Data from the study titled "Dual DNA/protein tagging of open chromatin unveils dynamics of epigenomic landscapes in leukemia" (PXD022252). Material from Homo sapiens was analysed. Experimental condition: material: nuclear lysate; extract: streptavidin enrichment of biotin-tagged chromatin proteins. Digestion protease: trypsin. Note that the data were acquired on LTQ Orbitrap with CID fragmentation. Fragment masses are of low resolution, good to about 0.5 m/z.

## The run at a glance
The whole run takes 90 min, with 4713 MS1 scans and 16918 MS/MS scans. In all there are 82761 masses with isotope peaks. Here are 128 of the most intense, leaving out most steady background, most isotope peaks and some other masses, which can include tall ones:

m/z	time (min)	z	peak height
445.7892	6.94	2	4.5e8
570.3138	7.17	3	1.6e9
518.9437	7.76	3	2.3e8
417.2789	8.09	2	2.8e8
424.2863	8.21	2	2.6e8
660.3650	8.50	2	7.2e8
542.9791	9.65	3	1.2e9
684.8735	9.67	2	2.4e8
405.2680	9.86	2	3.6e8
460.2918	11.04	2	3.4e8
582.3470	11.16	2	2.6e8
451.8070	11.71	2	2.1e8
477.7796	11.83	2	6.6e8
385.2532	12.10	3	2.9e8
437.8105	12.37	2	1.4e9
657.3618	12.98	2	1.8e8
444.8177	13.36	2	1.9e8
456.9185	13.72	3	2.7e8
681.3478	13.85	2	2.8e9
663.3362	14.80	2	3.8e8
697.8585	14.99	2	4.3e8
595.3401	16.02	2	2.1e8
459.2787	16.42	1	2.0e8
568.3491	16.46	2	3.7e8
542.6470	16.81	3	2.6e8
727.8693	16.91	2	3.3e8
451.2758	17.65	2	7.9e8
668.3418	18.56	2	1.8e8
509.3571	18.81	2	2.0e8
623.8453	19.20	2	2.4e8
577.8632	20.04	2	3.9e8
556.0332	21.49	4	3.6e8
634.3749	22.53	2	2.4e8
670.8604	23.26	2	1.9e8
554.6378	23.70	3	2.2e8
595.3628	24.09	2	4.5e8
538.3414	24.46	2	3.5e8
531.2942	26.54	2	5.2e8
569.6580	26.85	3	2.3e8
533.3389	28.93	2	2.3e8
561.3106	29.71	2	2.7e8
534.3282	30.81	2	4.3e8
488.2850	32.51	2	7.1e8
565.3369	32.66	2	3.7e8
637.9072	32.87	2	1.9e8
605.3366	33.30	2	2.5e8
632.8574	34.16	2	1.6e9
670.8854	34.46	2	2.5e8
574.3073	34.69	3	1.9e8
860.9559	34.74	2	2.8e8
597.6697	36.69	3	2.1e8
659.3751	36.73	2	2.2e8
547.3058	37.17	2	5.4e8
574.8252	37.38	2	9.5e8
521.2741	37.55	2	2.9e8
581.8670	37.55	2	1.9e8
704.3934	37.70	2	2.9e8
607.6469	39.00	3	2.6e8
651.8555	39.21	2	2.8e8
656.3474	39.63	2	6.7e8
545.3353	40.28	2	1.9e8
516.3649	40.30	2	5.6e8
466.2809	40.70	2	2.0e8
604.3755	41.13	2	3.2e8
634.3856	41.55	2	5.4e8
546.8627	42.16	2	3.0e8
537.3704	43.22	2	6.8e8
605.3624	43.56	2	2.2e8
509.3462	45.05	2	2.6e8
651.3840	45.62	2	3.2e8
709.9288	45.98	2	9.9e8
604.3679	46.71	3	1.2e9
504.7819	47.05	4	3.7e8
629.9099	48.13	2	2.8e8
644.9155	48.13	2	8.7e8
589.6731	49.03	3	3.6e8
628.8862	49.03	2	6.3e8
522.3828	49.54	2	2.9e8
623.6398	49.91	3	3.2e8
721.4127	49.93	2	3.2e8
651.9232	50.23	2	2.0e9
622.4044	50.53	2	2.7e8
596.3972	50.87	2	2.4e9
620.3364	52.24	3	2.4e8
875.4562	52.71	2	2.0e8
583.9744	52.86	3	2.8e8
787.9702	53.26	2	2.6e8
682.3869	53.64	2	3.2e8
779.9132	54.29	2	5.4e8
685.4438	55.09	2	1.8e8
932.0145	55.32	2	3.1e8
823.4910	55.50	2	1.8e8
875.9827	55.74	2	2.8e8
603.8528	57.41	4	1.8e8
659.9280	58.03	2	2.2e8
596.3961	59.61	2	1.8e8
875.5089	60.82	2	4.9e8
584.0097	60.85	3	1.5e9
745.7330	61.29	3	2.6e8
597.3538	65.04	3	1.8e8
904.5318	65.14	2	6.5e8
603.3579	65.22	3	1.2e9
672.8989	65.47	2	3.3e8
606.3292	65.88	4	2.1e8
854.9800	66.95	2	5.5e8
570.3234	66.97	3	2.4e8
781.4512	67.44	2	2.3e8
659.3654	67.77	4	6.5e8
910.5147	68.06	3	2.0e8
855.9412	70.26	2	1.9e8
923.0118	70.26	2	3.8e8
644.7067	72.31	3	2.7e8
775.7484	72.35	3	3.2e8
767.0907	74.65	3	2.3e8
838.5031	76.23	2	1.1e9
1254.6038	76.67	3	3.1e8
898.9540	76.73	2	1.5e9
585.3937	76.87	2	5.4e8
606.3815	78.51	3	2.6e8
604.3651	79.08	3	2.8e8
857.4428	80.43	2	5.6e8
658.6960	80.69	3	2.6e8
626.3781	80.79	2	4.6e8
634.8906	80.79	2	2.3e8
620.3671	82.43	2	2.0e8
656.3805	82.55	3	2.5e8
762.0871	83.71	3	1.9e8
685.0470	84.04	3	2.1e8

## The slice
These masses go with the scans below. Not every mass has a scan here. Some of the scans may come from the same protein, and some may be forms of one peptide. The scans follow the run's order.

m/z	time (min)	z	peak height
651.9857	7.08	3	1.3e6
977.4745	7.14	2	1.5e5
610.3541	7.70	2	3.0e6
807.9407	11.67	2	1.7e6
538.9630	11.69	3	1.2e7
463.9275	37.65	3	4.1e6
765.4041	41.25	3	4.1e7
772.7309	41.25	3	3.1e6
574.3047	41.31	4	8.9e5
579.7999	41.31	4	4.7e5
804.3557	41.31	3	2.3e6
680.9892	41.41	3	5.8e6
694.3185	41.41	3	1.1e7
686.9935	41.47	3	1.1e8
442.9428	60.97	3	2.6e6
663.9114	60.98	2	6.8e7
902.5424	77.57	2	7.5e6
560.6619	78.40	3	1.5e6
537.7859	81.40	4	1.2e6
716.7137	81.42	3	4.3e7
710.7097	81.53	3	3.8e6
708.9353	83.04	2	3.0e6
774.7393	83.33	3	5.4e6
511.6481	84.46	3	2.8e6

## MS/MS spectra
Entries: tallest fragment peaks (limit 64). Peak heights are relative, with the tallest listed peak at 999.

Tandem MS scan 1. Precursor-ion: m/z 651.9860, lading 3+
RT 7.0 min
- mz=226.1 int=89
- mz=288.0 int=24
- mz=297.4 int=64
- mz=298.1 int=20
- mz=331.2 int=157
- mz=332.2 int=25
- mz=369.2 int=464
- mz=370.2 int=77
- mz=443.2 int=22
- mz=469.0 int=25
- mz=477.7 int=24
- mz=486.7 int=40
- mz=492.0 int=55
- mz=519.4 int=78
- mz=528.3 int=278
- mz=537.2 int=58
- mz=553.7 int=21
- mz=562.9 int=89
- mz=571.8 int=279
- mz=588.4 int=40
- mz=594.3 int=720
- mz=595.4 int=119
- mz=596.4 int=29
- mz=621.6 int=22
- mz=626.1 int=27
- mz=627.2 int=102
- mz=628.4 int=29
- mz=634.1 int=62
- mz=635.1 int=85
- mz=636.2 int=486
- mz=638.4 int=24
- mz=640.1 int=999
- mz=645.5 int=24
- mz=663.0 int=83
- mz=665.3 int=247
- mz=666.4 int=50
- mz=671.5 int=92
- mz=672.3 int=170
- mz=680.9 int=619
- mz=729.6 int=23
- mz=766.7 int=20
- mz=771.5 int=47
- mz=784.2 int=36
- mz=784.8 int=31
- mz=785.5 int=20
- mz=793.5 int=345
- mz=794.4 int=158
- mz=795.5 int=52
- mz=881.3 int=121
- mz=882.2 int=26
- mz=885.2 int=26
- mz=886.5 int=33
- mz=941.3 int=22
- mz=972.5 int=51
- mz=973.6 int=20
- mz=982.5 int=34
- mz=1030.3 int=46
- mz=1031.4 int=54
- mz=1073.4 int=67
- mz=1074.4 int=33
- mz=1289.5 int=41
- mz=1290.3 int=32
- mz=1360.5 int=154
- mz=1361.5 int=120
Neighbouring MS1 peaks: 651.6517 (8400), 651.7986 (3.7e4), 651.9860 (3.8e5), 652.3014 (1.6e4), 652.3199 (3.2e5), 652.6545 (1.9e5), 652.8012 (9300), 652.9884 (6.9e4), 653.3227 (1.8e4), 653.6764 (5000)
Interpretation: [+229.1629]-TPGNGDGGSTSEAPQPPR - very strong, 99%
From: Mortality factor 4-like protein 2 (MORF4L2, Q15014)
Peaks accounted for:
* 369.2 = y(3)
* 594.3 = y(5)
* 665.3 = y(6)
* 881.3 = y(8)
* 982.5 = y(9)
* 331.2 = b(1)
* 771.5 = b(6)
* 972.5 = b(9)
* 486.7 = b(9)++
* 1073.4 = b(10)
* 537.2 = b(10)++
* 1289.5 = b(12)
* 1360.5 = b(13)
* 680.9 = b(13)++
* 793.5 = b(15)++
* 477.7 = b(9)-H2O++
* 528.3 = b(10)-H2O++
* 571.8 = b(11)-H2O++
* 636.2 = b(12)-H2O++
* 672.3 = b(13)-H2O++ or b(13)-NH3++
* 370.2 = y(3) iso1
* 595.4 = y(5) iso1
* 666.4 = y(6) iso1
* 882.2 = y(8) iso1
* 973.6 = b(9) iso1
* 1074.4 = b(10) iso1
* 1290.3 = b(12) iso1
* 1361.5 = b(13) iso1

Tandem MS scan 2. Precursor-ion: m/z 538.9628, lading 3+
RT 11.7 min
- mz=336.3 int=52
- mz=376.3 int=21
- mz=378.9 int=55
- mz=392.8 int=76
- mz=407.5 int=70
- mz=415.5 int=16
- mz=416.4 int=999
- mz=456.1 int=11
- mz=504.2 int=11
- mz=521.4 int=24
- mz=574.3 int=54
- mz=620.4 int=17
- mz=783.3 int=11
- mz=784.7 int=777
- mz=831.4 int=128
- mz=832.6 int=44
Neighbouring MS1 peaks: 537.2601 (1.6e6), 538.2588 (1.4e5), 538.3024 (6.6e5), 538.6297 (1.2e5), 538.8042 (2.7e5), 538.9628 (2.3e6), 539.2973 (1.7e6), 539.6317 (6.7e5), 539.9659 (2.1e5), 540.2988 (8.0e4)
Interpretation: [+229.1629]-SQEPIPDDQK[+229.1629] - strong, 90%
From: Protein LYRIC (MTDH, Q86UE4)
Peaks accounted for:
* 376.3 = y(1)
* 831.4 = y(5)
* 416.4 = y(5)++
* 521.4 = y(7)++
* 574.3 = b(3)
* 336.3 = b(4)++
* 392.8 = b(5)++
* 832.6 = y(5) iso1

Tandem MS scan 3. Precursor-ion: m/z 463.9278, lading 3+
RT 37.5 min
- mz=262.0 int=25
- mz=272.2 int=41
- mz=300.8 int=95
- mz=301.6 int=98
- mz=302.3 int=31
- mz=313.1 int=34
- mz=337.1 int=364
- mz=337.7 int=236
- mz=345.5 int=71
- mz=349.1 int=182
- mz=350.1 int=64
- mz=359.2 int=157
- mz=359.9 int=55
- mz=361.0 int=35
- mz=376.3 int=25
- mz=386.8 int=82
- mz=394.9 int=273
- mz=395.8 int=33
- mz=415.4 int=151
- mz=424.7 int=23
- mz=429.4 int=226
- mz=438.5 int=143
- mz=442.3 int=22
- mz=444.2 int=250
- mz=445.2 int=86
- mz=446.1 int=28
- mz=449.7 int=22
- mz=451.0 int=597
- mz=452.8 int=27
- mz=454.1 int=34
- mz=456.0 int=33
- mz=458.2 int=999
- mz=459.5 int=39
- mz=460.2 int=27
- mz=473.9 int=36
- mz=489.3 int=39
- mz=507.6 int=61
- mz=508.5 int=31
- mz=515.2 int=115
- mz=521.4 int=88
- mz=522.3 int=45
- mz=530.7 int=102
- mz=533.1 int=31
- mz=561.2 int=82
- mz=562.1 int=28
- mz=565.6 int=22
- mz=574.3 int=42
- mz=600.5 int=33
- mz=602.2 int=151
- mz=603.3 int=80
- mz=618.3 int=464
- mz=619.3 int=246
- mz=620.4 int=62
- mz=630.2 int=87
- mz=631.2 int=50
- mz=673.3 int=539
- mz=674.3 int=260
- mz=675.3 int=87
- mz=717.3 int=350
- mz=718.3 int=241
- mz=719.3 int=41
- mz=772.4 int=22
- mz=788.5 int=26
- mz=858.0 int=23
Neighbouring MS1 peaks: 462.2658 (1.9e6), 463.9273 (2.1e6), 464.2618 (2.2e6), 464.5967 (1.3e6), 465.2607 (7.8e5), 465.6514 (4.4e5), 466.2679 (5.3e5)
Interpretation: [+229.1629]-GIDSWINLSR - weak, 40% / [+229.1629]-TEGTPNQGK[+229.1629] - very weak, 10%
Another sequence also explains some of the peaks.
From: RasGAP-activating-like protein 1 (RASAL1, O95294), if the peptide is right
Peaks accounted for (first sequence):
* 262.0 = y(2)
* 489.3 = y(4)
* 438.5 = y(7)++
* 515.2 = b(3)
* 451.0 = b(6)++
* 301.6 = y(5)++ or b(4)++
* 394.9 = y(6)++ or b(5)++
* 602.2 = b(4) or y(5)
* 458.2 = parent-H2O+++

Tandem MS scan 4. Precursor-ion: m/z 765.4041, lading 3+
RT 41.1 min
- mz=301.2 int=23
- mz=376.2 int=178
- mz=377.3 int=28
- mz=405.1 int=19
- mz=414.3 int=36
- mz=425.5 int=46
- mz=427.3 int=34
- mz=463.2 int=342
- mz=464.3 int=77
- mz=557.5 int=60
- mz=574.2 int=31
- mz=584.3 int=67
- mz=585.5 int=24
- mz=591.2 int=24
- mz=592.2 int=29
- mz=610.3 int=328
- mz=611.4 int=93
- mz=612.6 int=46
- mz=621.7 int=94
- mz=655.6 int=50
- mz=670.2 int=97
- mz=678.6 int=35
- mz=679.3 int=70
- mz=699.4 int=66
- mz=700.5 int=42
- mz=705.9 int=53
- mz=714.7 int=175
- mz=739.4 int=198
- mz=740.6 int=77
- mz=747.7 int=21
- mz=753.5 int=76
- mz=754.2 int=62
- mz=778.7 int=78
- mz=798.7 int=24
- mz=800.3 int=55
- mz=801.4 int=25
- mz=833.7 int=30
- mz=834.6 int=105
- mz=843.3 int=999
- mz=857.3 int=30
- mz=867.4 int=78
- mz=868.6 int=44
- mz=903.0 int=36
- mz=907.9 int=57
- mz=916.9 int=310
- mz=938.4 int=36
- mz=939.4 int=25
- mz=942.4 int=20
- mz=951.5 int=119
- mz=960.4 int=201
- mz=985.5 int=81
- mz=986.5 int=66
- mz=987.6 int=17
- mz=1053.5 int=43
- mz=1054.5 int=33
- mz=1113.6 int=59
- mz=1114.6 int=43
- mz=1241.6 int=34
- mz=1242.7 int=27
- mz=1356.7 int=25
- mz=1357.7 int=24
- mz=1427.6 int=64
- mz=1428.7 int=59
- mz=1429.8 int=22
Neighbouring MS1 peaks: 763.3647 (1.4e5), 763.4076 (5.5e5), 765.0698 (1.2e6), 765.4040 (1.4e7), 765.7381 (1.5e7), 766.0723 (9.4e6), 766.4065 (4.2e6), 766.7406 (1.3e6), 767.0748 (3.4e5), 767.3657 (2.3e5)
Interpretation: [+229.1629]-ALGLDTGQQQDAQEFSK[+229.1629] - very strong, 99%
From: Ubiquitin carboxyl-terminal hydrolase 48 (USP48, Q86UV5)
Peaks accounted for:
* 376.2 = y(1)
* 463.2 = y(2)
* 610.3 = y(3)
* 739.4 = y(4)
* 867.4 = y(5)
* 938.4 = y(6)
* 1053.5 = y(7)
* 591.2 = y(8)++
* 301.2 = b(1)
* 414.3 = b(2)
* 584.3 = b(4)
* 699.4 = b(5)
* 800.3 = b(6)
* 857.3 = b(7)
* 985.5 = b(8)
* 1113.6 = b(9)
* 1241.6 = b(10)
* 621.7 = b(10)++
* 1356.7 = b(11)
* 1427.6 = b(12)
* 714.7 = b(12)++
* 843.3 = b(14)++
* 916.9 = b(15)++
* 960.4 = b(16)++
* 670.2 = b(11)-H2O++ or b(11)-NH3++
* 377.3 = y(1) iso1
* 464.3 = y(2) iso1
* 585.5 = b(4) iso1
* 611.4 = y(3) iso1
* 801.4 = b(6) iso1
* 868.6 = y(5) iso1
* 939.4 = y(6) iso1
* 1054.5 = y(7) iso1
* 1114.6 = b(9) iso1
* 1242.7 = b(10) iso1
* 1357.7 = b(11) iso1
* 1428.7 = b(12) iso1

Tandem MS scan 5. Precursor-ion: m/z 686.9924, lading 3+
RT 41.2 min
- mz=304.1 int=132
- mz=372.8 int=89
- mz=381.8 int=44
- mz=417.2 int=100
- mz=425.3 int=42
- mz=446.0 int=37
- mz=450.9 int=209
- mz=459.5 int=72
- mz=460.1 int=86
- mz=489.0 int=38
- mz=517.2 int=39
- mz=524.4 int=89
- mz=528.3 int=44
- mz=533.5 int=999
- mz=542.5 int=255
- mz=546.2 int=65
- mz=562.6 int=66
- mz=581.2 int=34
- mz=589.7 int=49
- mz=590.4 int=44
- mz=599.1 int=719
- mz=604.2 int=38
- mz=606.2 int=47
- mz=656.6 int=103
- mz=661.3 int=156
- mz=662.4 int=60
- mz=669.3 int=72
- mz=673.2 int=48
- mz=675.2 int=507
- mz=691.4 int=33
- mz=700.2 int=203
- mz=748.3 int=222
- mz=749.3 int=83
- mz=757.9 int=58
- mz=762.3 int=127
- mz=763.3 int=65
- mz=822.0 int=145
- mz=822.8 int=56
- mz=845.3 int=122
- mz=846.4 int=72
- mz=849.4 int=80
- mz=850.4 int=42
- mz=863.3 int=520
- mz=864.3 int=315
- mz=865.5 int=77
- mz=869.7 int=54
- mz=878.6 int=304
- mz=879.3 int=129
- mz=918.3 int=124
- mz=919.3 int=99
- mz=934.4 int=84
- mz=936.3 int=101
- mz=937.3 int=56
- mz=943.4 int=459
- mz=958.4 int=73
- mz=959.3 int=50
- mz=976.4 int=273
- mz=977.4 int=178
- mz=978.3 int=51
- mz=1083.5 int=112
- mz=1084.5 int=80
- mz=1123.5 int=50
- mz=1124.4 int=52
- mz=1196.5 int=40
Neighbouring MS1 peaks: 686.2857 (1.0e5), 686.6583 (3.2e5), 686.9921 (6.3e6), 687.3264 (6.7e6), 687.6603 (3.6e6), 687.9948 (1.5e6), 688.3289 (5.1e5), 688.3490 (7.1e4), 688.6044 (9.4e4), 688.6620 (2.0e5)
Interpretation: [+229.1629]-TDASSASSFLDSDELER - very strong, 99%
From: RNA-binding protein 39 (RBM39, Q14498)
Peaks accounted for:
* 304.1 = y(2)
* 417.2 = y(3)
* 546.2 = y(4)
* 661.3 = y(5)
* 748.3 = y(6)
* 863.3 = y(7)
* 976.4 = y(8)
* 1123.5 = y(9)
* 517.2 = b(3)
* 604.2 = b(4)
* 691.4 = b(5)
* 762.3 = b(6)
* 849.4 = b(7)
* 936.3 = b(8)
* 1083.5 = b(9)
* 542.5 = b(9)++
* 1196.5 = b(10)
* 599.1 = b(10)++
* 656.6 = b(11)++
* 700.2 = b(12)++
* 822.0 = b(14)++
* 878.6 = b(15)++
* 943.4 = b(16)++
* 528.3 = y(4)-H2O
* 845.3 = y(7)-H2O
* 958.4 = y(8)-H2O
* 673.2 = b(5)-H2O
* 918.3 = b(8)-H2O
* 533.5 = b(9)-H2O++
* 589.7 = b(10)-H2O++
* 460.1 = b(8)-H2O++ or b(8)-NH3++
* 934.4 = b(16)-H2O++ or b(16)-NH3++
* 662.4 = y(5) iso1
* 749.3 = y(6) iso1
* 763.3 = b(6) iso1
* 846.4 = y(7)-H2O iso1
* 850.4 = b(7) iso1
* 864.3 = y(7) iso1
* 937.3 = b(8) iso1
* 959.3 = y(8)-H2O iso1
* 977.4 = y(8) iso1
* 1084.5 = b(9) iso1

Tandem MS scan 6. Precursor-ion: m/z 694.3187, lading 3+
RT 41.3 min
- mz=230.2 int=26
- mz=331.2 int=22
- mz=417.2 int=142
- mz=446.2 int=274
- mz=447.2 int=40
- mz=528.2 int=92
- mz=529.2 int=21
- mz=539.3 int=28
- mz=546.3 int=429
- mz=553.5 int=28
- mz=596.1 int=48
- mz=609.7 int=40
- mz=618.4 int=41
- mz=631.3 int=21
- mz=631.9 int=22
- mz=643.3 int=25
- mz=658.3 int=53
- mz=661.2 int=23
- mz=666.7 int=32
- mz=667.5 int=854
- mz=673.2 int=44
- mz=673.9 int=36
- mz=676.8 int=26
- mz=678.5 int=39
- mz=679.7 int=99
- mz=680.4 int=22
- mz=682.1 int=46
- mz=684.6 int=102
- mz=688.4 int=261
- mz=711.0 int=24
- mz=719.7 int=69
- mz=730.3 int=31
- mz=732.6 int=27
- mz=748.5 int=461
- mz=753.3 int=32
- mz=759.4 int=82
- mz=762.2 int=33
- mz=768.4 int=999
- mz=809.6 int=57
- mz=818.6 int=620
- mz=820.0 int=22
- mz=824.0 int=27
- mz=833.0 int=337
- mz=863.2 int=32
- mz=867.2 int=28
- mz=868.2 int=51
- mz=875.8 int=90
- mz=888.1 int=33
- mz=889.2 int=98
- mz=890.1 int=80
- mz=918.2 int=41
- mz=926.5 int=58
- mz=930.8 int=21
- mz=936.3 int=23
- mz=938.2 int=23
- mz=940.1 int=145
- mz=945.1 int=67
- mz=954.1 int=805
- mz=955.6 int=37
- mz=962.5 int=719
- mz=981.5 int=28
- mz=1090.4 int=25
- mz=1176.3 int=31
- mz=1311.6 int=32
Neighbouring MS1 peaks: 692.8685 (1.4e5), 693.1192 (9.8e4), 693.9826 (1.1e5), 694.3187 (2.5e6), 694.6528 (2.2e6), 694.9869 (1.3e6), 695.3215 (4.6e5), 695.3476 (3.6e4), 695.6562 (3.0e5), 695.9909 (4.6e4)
Compared with scan 5, the neutral mass is about 21.98 Da heavier. The peaks in common include scan 5's y(3), y(4), y(5) and y(6). Moved by the same mass, divided by the ion's charge: scan 5's b(11)++ to 667.5, b(12)++ to 711.0, b(14)++ to 833.0, b(15)++ to 889.2, b(16)++ to 954.1.
Interpretation: [+229.1629]-TDASSASSFLDSDELER with a sodium ion in place of a proton (+21.982 Da) (unlocalised) - strong, 90%
From: RNA-binding protein 39 (RBM39, Q14498)
Peaks accounted for:
* 417.2 = y(3)
* 546.3 = y(4)
* 661.2 = y(5)
* 748.5 = y(6)
* 818.6 = y(15)++
* 875.8 = y(16)++
* 446.2 = b(2)
* 667.5 = b(11)++
* 711.0 = b(12)++
* 768.4 = b(13)++
* 833.0 = b(14)++
* 889.2 = b(15)++
* 954.1 = b(16)++
* 528.2 = y(4)-H2O
* 643.3 = y(5)-H2O
* 759.4 = b(13)-H2O++
* 688.4 = parent-H2O+++
* 447.2 = b(2) iso1
* 529.2 = y(4)-H2O iso1

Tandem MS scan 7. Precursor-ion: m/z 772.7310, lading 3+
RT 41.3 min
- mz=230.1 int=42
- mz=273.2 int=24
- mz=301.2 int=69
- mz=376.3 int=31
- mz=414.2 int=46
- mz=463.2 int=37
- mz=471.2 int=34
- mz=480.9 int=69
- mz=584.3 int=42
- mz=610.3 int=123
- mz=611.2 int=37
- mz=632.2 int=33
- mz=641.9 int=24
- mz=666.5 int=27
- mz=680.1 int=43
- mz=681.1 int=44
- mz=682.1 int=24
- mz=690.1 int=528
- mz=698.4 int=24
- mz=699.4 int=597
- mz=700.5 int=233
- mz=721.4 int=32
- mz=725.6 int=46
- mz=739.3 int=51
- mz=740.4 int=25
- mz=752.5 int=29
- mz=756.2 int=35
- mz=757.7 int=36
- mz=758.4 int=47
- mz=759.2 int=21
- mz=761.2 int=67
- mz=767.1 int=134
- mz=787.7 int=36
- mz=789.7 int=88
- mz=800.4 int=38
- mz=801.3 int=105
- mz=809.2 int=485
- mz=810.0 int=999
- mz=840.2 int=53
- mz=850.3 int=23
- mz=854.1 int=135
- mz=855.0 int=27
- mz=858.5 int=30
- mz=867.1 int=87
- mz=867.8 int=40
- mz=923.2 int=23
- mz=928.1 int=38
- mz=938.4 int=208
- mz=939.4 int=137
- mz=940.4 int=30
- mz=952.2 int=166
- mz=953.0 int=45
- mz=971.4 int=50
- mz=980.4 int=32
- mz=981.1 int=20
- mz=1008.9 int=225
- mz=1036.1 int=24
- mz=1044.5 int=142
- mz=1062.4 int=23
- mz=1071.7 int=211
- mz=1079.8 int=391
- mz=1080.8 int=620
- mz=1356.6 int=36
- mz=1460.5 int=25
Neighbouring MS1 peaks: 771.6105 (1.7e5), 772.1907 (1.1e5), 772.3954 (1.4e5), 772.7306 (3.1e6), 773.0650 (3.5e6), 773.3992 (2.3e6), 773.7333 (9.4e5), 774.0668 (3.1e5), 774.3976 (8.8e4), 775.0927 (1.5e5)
Compared with scan 4, this peptide measures about 21.98 Da heavier. The peaks in common include that scan's b(4), b(5), b(6), y(1), y(2), y(3), y(4) and y(6). Shifted by that mass, divided by the ion's charge: that scan's b(14)++ to 854.1.
Interpretation: [+229.1629]-ALGLDTGQQQDAQEFSK[+229.1629] and a sodium ion in place of a proton (+21.982 Da), position not fixed by the fragments - strong, 90%
From: Ubiquitin carboxyl-terminal hydrolase 48 (USP48, Q86UV5)
Peaks accounted for:
* 376.3 = y(1)
* 463.2 = y(2)
* 610.3 = y(3)
* 739.3 = y(4)
* 938.4 = y(6)
* 666.5 = y(9)++
* 809.2 = y(12)++
* 867.1 = y(13)++
* 952.2 = y(15)++
* 1008.9 = y(16)++
* 301.2 = b(1)
* 414.2 = b(2)
* 471.2 = b(3)
* 584.3 = b(4)
* 699.4 = b(5)
* 800.4 = b(6)
* 690.1 = b(11)++
* 789.7 = b(13)++
* 854.1 = b(14)++
* 850.3 = y(5)-NH3
* 273.2 = a(1)
* 767.1 = parent-H2O+++
* 611.2 = y(3) iso1
* 700.5 = b(5) iso1
* 740.4 = y(4) iso1
* 939.4 = y(6) iso1

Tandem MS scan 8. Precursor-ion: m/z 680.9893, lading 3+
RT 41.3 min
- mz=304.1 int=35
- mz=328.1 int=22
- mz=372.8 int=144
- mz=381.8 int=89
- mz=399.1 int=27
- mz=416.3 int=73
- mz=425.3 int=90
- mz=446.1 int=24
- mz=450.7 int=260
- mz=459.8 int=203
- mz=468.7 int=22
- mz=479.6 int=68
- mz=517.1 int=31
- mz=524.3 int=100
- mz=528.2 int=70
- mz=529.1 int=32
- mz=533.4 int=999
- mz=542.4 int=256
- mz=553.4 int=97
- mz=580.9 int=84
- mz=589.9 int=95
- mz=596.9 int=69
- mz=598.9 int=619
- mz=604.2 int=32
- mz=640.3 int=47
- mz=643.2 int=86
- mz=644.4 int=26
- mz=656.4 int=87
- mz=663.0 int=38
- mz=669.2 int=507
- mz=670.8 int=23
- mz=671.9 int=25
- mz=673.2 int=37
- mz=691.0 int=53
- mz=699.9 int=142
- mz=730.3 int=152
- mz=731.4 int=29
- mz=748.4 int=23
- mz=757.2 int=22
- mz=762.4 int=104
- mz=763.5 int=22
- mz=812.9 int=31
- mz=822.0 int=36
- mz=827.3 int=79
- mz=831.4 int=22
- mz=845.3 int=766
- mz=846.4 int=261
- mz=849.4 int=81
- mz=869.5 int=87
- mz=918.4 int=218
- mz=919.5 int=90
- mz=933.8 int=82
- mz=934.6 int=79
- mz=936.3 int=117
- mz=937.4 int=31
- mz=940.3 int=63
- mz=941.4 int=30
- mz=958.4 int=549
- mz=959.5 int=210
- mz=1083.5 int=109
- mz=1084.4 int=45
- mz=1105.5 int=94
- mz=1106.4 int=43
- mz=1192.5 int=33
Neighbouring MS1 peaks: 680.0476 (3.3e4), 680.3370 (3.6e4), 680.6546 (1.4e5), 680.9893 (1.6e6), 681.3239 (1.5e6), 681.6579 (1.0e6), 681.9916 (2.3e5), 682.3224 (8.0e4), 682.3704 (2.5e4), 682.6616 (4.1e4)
Interpretation: [+229.1629]-TDASSASSFLDSDE[-18.0106]LER - weak, 40% / [+229.1629]-TDASSASSFLDSD[-18.0106]ELER - very weak, 35% / [+229.1629]-TDASSASSFLDS[-18.0106]DELER - very weak, 5%
The doubt is over which residue is modified.
From: RNA-binding protein 39 (RBM39, Q14498)
Peaks accounted for (first sequence):
* 304.1 = y(2)
* 528.2 = y(4)
* 643.2 = y(5)
* 730.3 = y(6)
* 845.3 = y(7)
* 958.4 = y(8)
* 479.6 = y(8)++
* 1105.5 = y(9)
* 553.4 = y(9)++
* 1192.5 = y(10)
* 596.9 = y(10)++
* 640.3 = y(11)++
* 446.1 = b(2)
* 517.1 = b(3)
* 604.2 = b(4)
* 762.4 = b(6)
* 381.8 = b(6)++
* 849.4 = b(7)
* 425.3 = b(7)++
* 936.3 = b(8)
* 468.7 = b(8)++
* 1083.5 = b(9)
* 542.4 = b(9)++
* 598.9 = b(10)++
* 656.4 = b(11)++
* 699.9 = b(12)++
* 757.2 = b(13)++
* 812.9 = b(14)++
* 869.5 = b(15)++
* 933.8 = b(16)++
* 399.1 = y(3)-H2O
* 827.3 = y(7)-H2O
* 940.3 = y(8)-H2O
* 831.4 = b(7)-H2O
* 918.4 = b(8)-H2O
* 459.8 = b(8)-H2O++
* 533.4 = b(9)-H2O++
* 589.9 = b(10)-H2O++
* 748.4 = b(13)-H2O++
* 529.1 = y(4) iso1
* 731.4 = y(6) iso1
* 763.5 = b(6) iso1
* 846.4 = y(7) iso1
* 919.5 = b(8)-H2O iso1
* 937.4 = b(8) iso1
* 959.5 = y(8) iso1
* 1084.4 = b(9) iso1
* 1106.4 = y(9) iso1

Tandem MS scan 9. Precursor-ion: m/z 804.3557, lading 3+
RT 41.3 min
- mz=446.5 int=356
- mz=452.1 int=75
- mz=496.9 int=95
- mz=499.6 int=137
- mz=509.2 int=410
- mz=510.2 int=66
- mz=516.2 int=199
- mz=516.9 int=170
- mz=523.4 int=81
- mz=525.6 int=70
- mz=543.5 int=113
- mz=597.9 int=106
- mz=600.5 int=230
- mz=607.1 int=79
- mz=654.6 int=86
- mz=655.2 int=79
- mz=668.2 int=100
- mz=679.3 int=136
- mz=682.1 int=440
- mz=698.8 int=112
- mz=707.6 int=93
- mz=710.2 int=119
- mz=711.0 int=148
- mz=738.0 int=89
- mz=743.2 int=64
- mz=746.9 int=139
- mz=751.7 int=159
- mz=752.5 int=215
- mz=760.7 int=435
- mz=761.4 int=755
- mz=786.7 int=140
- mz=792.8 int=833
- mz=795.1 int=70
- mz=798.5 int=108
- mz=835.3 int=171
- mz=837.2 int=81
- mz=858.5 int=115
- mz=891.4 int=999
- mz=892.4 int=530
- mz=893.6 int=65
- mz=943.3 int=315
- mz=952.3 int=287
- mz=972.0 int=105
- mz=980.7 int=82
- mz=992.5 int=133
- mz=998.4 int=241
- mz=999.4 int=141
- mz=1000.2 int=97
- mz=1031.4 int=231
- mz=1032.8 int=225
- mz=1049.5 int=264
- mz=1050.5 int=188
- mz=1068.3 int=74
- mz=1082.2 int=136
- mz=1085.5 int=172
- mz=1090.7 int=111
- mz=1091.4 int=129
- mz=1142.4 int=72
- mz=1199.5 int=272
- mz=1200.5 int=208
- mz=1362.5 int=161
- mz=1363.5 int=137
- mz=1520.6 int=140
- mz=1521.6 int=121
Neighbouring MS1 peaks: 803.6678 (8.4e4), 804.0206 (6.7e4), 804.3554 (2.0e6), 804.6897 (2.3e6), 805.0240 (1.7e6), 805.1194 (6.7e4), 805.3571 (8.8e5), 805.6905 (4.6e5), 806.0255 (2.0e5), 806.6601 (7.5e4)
Interpretation: [+229.1629]-MGMGNN[+0.9840]YSGGYGTPDGLGGYGR - weak, 50% / [+229.1629]-MGMGN[+0.9840]NYSGGYGTPDGLGGYGR - weak, 45%
The doubt is over which residue is modified.
From: Heterogeneous nuclear ribonucleoprotein H3 (HNRNPH3, P31942)
Peaks accounted for (first sequence):
* 452.1 = y(4)
* 509.2 = y(5)
* 679.3 = y(7)
* 891.4 = y(9)
* 446.5 = y(9)++
* 992.5 = y(10)
* 496.9 = y(10)++
* 1049.5 = y(11)
* 525.6 = y(11)++
* 607.1 = y(12)++
* 707.6 = y(15)++
* 835.3 = b(6)
* 998.4 = b(7)
* 1085.5 = b(8)
* 1142.4 = b(9)
* 1199.5 = b(10)
* 1362.5 = b(11)
* 682.1 = b(11)++
* 710.2 = b(12)++
* 1520.6 = b(13)
* 760.7 = b(13)++
* 980.7 = b(18)++
* 1090.7 = b(20)++
* 1031.4 = y(11)-H2O
* 516.2 = y(11)-H2O++
* 597.9 = y(12)-H2O++
* 1068.3 = b(8)-NH3
* 751.7 = b(13)-H2O++
* 798.5 = parent-H2O+++
* 510.2 = y(5) iso1
* 892.4 = y(9) iso1
* 999.4 = b(7) iso1
* 1050.5 = y(11) iso1
* 1200.5 = b(10) iso1
* 1363.5 = b(11) iso1
* 1521.6 = b(13) iso1

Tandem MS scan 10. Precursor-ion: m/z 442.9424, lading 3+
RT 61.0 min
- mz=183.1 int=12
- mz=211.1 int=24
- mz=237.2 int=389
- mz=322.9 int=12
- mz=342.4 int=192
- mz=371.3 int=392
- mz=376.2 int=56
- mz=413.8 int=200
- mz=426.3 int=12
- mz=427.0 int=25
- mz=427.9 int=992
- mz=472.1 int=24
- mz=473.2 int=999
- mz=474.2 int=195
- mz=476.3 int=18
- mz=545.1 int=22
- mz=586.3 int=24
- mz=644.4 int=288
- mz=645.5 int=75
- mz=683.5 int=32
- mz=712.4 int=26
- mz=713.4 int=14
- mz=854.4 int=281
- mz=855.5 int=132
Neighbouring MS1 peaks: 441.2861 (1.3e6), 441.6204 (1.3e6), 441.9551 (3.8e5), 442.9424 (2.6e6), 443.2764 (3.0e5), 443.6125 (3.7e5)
Interpretation: [+229.1629]-WEVPLPK[+229.1629] - strong, 90%
From: Ribosome biogenesis protein NSA2 homolog (NSA2, O95478)
Peaks accounted for:
* 376.2 = y(1)
* 473.2 = y(2)
* 237.2 = y(2)++
* 586.3 = y(3)
* 683.5 = y(4)
* 342.4 = y(4)++
* 545.1 = b(2)
* 644.4 = b(3)
* 371.3 = b(4)++
* 854.4 = b(5)
* 427.9 = b(5)++
* 474.2 = y(2) iso1
* 645.5 = b(3) iso1
* 855.5 = b(5) iso1

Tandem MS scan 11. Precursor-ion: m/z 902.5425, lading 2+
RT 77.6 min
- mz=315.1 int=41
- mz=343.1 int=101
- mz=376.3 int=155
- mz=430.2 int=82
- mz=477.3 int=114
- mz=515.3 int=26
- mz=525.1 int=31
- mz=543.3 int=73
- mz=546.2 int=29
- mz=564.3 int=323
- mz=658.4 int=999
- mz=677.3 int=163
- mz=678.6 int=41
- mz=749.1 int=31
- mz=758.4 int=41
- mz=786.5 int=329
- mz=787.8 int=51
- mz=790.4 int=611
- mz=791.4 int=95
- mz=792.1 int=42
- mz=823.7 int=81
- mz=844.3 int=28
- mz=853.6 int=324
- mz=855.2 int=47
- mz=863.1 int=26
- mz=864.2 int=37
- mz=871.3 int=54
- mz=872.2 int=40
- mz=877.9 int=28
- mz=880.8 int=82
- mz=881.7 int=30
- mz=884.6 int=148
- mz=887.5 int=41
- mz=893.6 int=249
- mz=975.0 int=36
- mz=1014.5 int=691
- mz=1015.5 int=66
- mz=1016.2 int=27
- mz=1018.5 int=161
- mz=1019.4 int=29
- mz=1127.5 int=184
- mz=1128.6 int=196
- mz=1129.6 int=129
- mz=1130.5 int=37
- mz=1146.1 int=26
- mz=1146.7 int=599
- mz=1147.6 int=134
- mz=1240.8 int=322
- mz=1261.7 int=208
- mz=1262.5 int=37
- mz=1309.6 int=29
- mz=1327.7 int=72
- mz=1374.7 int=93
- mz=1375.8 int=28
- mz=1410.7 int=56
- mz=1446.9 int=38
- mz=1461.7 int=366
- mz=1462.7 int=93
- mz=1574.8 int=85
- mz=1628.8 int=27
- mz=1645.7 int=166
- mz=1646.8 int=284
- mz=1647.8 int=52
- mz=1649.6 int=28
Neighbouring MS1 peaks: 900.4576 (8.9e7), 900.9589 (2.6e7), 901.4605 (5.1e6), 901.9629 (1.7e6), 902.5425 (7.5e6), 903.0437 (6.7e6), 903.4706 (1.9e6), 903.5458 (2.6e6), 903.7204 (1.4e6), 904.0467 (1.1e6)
Interpretation: [+229.1629]-ISLDQIDLLSTK[+229.1629] - very strong, 99%
From: DNA primase large subunit (PRIM2, P49643)
Peaks accounted for:
* 376.3 = y(1)
* 477.3 = y(2)
* 564.3 = y(3)
* 677.3 = y(4)
* 790.4 = y(5)
* 1018.5 = y(7)
* 1146.7 = y(8)
* 1261.7 = y(9)
* 1374.7 = y(10)
* 1461.7 = y(11)
* 343.1 = b(1)
* 430.2 = b(2)
* 543.3 = b(3)
* 658.4 = b(4)
* 786.5 = b(5)
* 1014.5 = b(7)
* 1127.5 = b(8)
* 1240.8 = b(9)
* 1327.7 = b(10)
* 546.2 = y(3)-H2O
* 887.5 = y(6)-H2O
* 1128.6 = y(8)-H2O
* 1309.6 = b(10)-H2O
* 1410.7 = b(11)-H2O
* 315.1 = a(1)
* 515.3 = a(3)
* 758.4 = a(5)
* 893.6 = parent-H2O++
* 791.4 = y(5) iso1
* 1015.5 = b(7) iso1
* 1019.4 = y(7) iso1
* 1147.6 = y(8) iso1
* 1262.5 = y(9) iso1
* 1375.8 = y(10) iso1
* 1462.7 = y(11) iso1

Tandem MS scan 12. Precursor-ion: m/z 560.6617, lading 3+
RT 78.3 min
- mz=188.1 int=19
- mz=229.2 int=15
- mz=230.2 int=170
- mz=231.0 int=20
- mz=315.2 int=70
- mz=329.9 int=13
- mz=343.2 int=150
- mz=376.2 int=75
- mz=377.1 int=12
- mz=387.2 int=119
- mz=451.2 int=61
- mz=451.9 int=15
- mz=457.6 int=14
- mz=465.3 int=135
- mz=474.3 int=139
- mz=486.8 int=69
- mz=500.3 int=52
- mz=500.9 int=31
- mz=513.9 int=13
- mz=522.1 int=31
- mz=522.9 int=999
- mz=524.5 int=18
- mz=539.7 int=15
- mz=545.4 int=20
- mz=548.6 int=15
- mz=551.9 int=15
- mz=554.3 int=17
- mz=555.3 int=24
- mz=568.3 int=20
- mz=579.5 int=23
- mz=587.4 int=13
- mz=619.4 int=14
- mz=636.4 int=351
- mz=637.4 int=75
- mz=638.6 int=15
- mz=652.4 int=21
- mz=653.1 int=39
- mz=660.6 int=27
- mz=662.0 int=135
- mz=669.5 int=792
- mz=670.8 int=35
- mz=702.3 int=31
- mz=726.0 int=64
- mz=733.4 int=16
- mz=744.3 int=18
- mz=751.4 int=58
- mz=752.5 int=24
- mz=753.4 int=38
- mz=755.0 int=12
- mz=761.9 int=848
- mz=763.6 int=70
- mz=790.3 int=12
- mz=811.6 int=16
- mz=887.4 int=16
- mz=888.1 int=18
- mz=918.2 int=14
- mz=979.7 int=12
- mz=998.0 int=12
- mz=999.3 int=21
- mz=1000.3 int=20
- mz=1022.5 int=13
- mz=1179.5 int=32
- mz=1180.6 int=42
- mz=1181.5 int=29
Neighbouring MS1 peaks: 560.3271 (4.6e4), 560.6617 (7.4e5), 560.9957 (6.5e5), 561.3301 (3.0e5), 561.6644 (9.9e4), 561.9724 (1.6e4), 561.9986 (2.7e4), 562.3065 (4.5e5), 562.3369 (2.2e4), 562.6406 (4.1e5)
Interpretation: [+229.1629]-IPQLPEDLFK[+229.1629] with a sodium ion in place of a proton (+21.982 Da); the site is not settled - strong, 90%
From: Exportin-4 (XPO4, Q9C0E2)
Peaks accounted for:
* 376.2 = y(1)
* 636.4 = y(3)
* 751.4 = y(4)
* 500.3 = y(6)++
* 669.5 = y(9)++
* 343.2 = b(1)
* 568.3 = b(3)
* 465.3 = b(6)++
* 522.9 = b(7)++
* 579.5 = b(8)++
* 315.2 = a(1)
* 377.1 = y(1) iso1
* 637.4 = y(3) iso1
* 752.5 = y(4) iso1

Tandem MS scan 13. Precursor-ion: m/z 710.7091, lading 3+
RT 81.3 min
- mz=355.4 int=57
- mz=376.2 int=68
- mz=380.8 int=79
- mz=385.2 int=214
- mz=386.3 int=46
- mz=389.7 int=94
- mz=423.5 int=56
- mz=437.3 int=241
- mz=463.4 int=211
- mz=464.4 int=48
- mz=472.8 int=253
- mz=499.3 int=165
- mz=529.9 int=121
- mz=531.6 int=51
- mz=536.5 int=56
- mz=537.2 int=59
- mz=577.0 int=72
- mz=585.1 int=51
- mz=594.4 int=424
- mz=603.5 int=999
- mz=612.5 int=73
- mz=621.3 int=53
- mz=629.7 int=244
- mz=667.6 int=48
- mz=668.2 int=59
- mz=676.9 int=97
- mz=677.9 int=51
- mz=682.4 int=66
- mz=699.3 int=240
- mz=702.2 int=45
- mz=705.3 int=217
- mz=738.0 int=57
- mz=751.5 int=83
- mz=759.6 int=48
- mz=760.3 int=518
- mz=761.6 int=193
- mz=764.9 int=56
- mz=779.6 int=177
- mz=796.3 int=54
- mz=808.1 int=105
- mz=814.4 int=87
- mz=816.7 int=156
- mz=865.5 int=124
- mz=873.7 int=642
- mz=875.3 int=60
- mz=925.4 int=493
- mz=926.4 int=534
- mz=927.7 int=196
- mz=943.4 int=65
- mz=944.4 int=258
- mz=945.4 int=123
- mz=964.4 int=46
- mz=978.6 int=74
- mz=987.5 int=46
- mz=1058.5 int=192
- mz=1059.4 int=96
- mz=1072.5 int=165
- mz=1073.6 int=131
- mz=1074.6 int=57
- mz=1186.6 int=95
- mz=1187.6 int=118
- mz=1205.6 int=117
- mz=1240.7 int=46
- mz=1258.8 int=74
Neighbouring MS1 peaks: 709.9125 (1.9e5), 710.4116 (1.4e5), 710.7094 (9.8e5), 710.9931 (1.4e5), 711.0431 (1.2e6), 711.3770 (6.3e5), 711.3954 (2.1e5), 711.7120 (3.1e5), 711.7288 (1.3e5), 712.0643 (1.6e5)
Interpretation: [+229.1629]-ATENDIANFFS[-18.0106]PLNPIR - strong, 85%
From: Heterogeneous nuclear ribonucleoprotein H3 (HNRNPH3, P31942)
Peaks accounted for:
* 385.2 = y(3)
* 499.3 = y(4)
* 355.4 = y(6)++
* 389.7 = y(7)++
* 925.4 = y(8)
* 463.4 = y(8)++
* 1072.5 = y(9)
* 1186.6 = y(10)
* 629.7 = y(11)++
* 760.3 = b(5)
* 437.3 = b(6)++
* 944.4 = b(7)
* 472.8 = b(7)++
* 1058.5 = b(8)
* 529.9 = b(8)++
* 1205.6 = b(9)
* 603.5 = b(9)++
* 816.7 = b(13)++
* 873.7 = b(14)++
* 978.6 = b(16)++
* 1240.7 = y(11)-NH3
* 926.4 = b(7)-H2O
* 1187.6 = b(9)-H2O
* 676.9 = b(10)++ or y(12)-H2O++
* 386.3 = y(3) iso1
* 945.4 = b(7) iso1
* 1059.4 = b(8) iso1
* 1073.6 = y(9) iso1

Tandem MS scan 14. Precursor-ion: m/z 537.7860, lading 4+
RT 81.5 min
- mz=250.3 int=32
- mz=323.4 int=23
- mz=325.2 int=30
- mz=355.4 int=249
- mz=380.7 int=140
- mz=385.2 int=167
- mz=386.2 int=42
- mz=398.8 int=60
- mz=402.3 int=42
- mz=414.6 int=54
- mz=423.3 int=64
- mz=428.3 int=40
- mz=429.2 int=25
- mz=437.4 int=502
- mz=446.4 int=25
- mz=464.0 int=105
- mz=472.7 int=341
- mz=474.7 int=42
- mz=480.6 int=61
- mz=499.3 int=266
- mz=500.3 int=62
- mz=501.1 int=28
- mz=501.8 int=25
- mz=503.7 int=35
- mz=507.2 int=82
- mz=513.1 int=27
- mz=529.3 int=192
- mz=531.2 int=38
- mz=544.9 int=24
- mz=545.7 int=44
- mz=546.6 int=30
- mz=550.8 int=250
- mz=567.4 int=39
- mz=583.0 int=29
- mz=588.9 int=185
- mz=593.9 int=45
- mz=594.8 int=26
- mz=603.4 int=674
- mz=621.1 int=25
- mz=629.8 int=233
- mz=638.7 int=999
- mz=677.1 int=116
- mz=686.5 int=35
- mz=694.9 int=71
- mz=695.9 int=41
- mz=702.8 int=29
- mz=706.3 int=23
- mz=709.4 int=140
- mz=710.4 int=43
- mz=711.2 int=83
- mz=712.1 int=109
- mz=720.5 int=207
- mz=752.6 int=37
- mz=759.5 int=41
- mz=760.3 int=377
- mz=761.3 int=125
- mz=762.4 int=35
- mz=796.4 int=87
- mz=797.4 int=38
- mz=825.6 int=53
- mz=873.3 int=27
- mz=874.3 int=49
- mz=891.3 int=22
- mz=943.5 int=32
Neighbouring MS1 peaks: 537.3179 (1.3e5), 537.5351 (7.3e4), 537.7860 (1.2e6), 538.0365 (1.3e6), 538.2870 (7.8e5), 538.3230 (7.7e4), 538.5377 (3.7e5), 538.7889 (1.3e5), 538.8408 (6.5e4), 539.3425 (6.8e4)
Compared with scan 13, the neutral mass is about 18.01 Da heavier. Shared peaks include scan 13's b(5), b(6)++, b(9)++, y(3), y(4) and y(6)++. Shifted by that mass, divided by the ion's charge: that scan's y(8) to 943.5, y(8)++ to 472.7, y(11)++ to 638.7.
Interpretation: [+229.1629]-ATENDIANFFSPLNPIR - very strong, 99%
From: Heterogeneous nuclear ribonucleoprotein H3 (HNRNPH3, P31942)
Peaks accounted for:
* 385.2 = y(3)
* 499.3 = y(4)
* 709.4 = y(6)
* 355.4 = y(6)++
* 796.4 = y(7)
* 943.5 = y(8)
* 472.7 = y(8)++
* 545.7 = y(9)++
* 638.7 = y(11)++
* 694.9 = y(12)++
* 402.3 = b(2)
* 531.2 = b(3)
* 760.3 = b(5)
* 380.7 = b(5)++
* 437.4 = b(6)++
* 603.4 = b(9)++
* 677.1 = b(10)++
* 720.5 = b(11)++
* 629.8 = y(11)-NH3++ or y(11)-H2O++
* 386.2 = y(3) iso1
* 500.3 = y(4) iso1
* 710.4 = y(6) iso1
* 761.3 = b(5) iso1
* 797.4 = y(7) iso1

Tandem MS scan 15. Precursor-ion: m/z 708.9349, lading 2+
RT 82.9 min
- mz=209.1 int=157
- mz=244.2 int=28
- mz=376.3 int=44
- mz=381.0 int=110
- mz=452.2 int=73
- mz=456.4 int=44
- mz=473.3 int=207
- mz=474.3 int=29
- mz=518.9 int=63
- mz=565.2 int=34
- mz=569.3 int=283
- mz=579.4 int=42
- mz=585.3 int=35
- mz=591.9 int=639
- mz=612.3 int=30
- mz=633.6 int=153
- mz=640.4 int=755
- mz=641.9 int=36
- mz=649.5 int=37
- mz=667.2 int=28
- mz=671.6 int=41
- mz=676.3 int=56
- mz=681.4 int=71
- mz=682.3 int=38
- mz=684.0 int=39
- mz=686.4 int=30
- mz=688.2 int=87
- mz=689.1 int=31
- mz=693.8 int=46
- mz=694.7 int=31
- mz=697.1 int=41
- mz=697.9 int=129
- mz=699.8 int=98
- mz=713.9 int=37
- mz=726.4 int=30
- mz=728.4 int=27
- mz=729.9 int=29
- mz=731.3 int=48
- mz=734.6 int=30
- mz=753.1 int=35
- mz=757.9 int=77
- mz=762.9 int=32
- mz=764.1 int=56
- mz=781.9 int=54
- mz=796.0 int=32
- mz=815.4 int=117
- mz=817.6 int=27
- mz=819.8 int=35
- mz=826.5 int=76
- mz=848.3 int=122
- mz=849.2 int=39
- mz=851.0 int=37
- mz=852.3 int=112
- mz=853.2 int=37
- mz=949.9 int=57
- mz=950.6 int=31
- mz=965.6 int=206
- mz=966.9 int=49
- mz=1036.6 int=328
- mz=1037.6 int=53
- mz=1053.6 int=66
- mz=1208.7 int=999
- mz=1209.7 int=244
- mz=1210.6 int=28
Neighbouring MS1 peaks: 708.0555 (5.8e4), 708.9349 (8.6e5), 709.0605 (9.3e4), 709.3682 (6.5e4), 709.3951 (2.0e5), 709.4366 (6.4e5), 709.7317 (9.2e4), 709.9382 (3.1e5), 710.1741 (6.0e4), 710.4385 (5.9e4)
Interpretation: no reliable match

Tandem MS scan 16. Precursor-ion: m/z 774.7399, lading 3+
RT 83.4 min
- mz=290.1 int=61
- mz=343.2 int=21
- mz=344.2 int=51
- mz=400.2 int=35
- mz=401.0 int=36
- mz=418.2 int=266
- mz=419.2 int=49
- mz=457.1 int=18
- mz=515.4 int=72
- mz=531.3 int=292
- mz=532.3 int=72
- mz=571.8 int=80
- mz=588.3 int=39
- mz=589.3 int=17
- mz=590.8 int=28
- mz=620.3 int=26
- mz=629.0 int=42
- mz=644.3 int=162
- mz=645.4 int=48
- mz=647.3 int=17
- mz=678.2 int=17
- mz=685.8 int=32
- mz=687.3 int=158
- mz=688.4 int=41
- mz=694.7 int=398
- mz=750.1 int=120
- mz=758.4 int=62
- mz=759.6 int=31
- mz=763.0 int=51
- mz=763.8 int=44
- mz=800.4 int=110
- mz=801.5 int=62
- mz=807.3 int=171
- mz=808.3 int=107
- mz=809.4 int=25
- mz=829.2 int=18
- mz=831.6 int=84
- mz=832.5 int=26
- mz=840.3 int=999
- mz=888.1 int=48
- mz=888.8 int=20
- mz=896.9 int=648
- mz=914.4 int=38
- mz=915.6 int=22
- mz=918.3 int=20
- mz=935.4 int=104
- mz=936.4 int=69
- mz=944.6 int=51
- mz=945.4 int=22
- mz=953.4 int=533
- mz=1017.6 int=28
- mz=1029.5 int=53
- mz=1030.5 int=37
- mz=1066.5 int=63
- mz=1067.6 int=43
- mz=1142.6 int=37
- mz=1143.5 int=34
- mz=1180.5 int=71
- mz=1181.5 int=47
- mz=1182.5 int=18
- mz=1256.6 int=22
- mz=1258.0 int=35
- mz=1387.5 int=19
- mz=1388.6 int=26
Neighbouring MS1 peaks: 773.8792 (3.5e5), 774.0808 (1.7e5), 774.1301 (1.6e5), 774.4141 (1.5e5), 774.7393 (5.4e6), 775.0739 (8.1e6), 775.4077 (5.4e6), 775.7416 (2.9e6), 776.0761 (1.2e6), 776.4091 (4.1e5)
Interpretation: [+229.1629]-NPFVINDLNMQYLIQDR - very strong, 99%
From: Inositol hexakisphosphate and diphosphoinositol-pentakisphosphate kinase 2 (PPIP5K2, O43314)
Peaks accounted for:
* 290.1 = y(2)
* 418.2 = y(3)
* 531.3 = y(4)
* 644.3 = y(5)
* 807.3 = y(6)
* 935.4 = y(7)
* 1066.5 = y(8)
* 1180.5 = y(9)
* 590.8 = y(9)++
* 344.2 = b(1)
* 588.3 = b(3)
* 687.3 = b(4)
* 800.4 = b(5)
* 914.4 = b(6)
* 1029.5 = b(7)
* 1142.6 = b(8)
* 571.8 = b(8)++
* 1256.6 = b(9)
* 629.0 = b(9)++
* 694.7 = b(10)++
* 758.4 = b(11)++
* 840.3 = b(12)++
* 896.9 = b(13)++
* 953.4 = b(14)++
* 400.2 = y(3)-H2O
* 419.2 = y(3) iso1
* 532.3 = y(4) iso1
* 589.3 = b(3) iso1
* 645.4 = y(5) iso1
* 688.4 = b(4) iso1
* 801.5 = b(5) iso1
* 808.3 = y(6) iso1
* 915.6 = b(6) iso1
* 936.4 = y(7) iso1
* 1030.5 = b(7) iso1
* 1067.6 = y(8) iso1
* 1181.5 = y(9) iso1

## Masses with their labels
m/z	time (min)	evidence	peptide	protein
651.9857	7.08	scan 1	[+229.1629]-TPGNGDGGSTSEAPQPPR	MORF4L2
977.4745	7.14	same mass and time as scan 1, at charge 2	[+229.1629]-TPGNGDGGSTSEAPQPPR	MORF4L2
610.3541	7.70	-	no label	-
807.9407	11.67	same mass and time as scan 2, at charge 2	[+229.1629]-SQEPIPDDQK[+229.1629]	MTDH
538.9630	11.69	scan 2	[+229.1629]-SQEPIPDDQK[+229.1629]	MTDH
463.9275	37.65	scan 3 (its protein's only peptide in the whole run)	[+229.1629]-GIDSWINLSR (only a guess)	RASAL1, if the peptide is right (rests on one peptide)
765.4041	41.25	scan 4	[+229.1629]-ALGLDTGQQQDAQEFSK[+229.1629]	USP48
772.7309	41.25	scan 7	[+229.1629]-ALGLDTGQQQDAQEFSK[+229.1629] plus a sodium ion in place of a proton (+21.982 Da), site not determined	USP48
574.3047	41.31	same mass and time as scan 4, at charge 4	[+229.1629]-ALGLDTGQQQDAQEFSK[+229.1629]	USP48
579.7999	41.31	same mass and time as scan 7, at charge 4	[+229.1629]-ALGLDTGQQQDAQEFSK[+229.1629] + a sodium ion in place of a proton (+21.982 Da) (site open)	USP48
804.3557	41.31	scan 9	[+229.1629]-MGMGNN[+0.9840]YSGGYGTPDGLGGYGR (site uncertain)	HNRNPH3
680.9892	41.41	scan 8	[+229.1629]-TDASSASSFLDSDE[-18.0106]LER (site uncertain)	RBM39
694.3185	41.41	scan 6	[+229.1629]-TDASSASSFLDSDELER with a sodium ion in place of a proton (+21.982 Da); the site is not settled	RBM39
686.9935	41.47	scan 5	[+229.1629]-TDASSASSFLDSDELER	RBM39
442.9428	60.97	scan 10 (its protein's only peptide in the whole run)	[+229.1629]-WEVPLPK[+229.1629]	NSA2 (rests on one peptide)
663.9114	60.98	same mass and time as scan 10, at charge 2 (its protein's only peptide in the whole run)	[+229.1629]-WEVPLPK[+229.1629]	NSA2 (rests on one peptide)
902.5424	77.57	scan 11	[+229.1629]-ISLDQIDLLSTK[+229.1629]	PRIM2
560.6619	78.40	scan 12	[+229.1629]-IPQLPEDLFK[+229.1629], carrying a sodium ion in place of a proton (+21.982 Da) at an undetermined site	XPO4
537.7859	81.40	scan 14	[+229.1629]-ATENDIANFFSPLNPIR	HNRNPH3
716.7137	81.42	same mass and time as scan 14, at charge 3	[+229.1629]-ATENDIANFFSPLNPIR	HNRNPH3
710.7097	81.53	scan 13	[+229.1629]-ATENDIANFFS[-18.0106]PLNPIR	HNRNPH3
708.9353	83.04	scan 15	no label	-
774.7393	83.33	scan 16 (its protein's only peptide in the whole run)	[+229.1629]-NPFVINDLNMQYLIQDR	PPIP5K2 (rests on one peptide)
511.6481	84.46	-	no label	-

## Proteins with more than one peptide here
- Scans 9, 13 and 14: 2 peptides of Heterogeneous nuclear ribonucleoprotein H3 (HNRNPH3, P31942). These scans cover residues 206-222 and 302-323 of its 346 residues.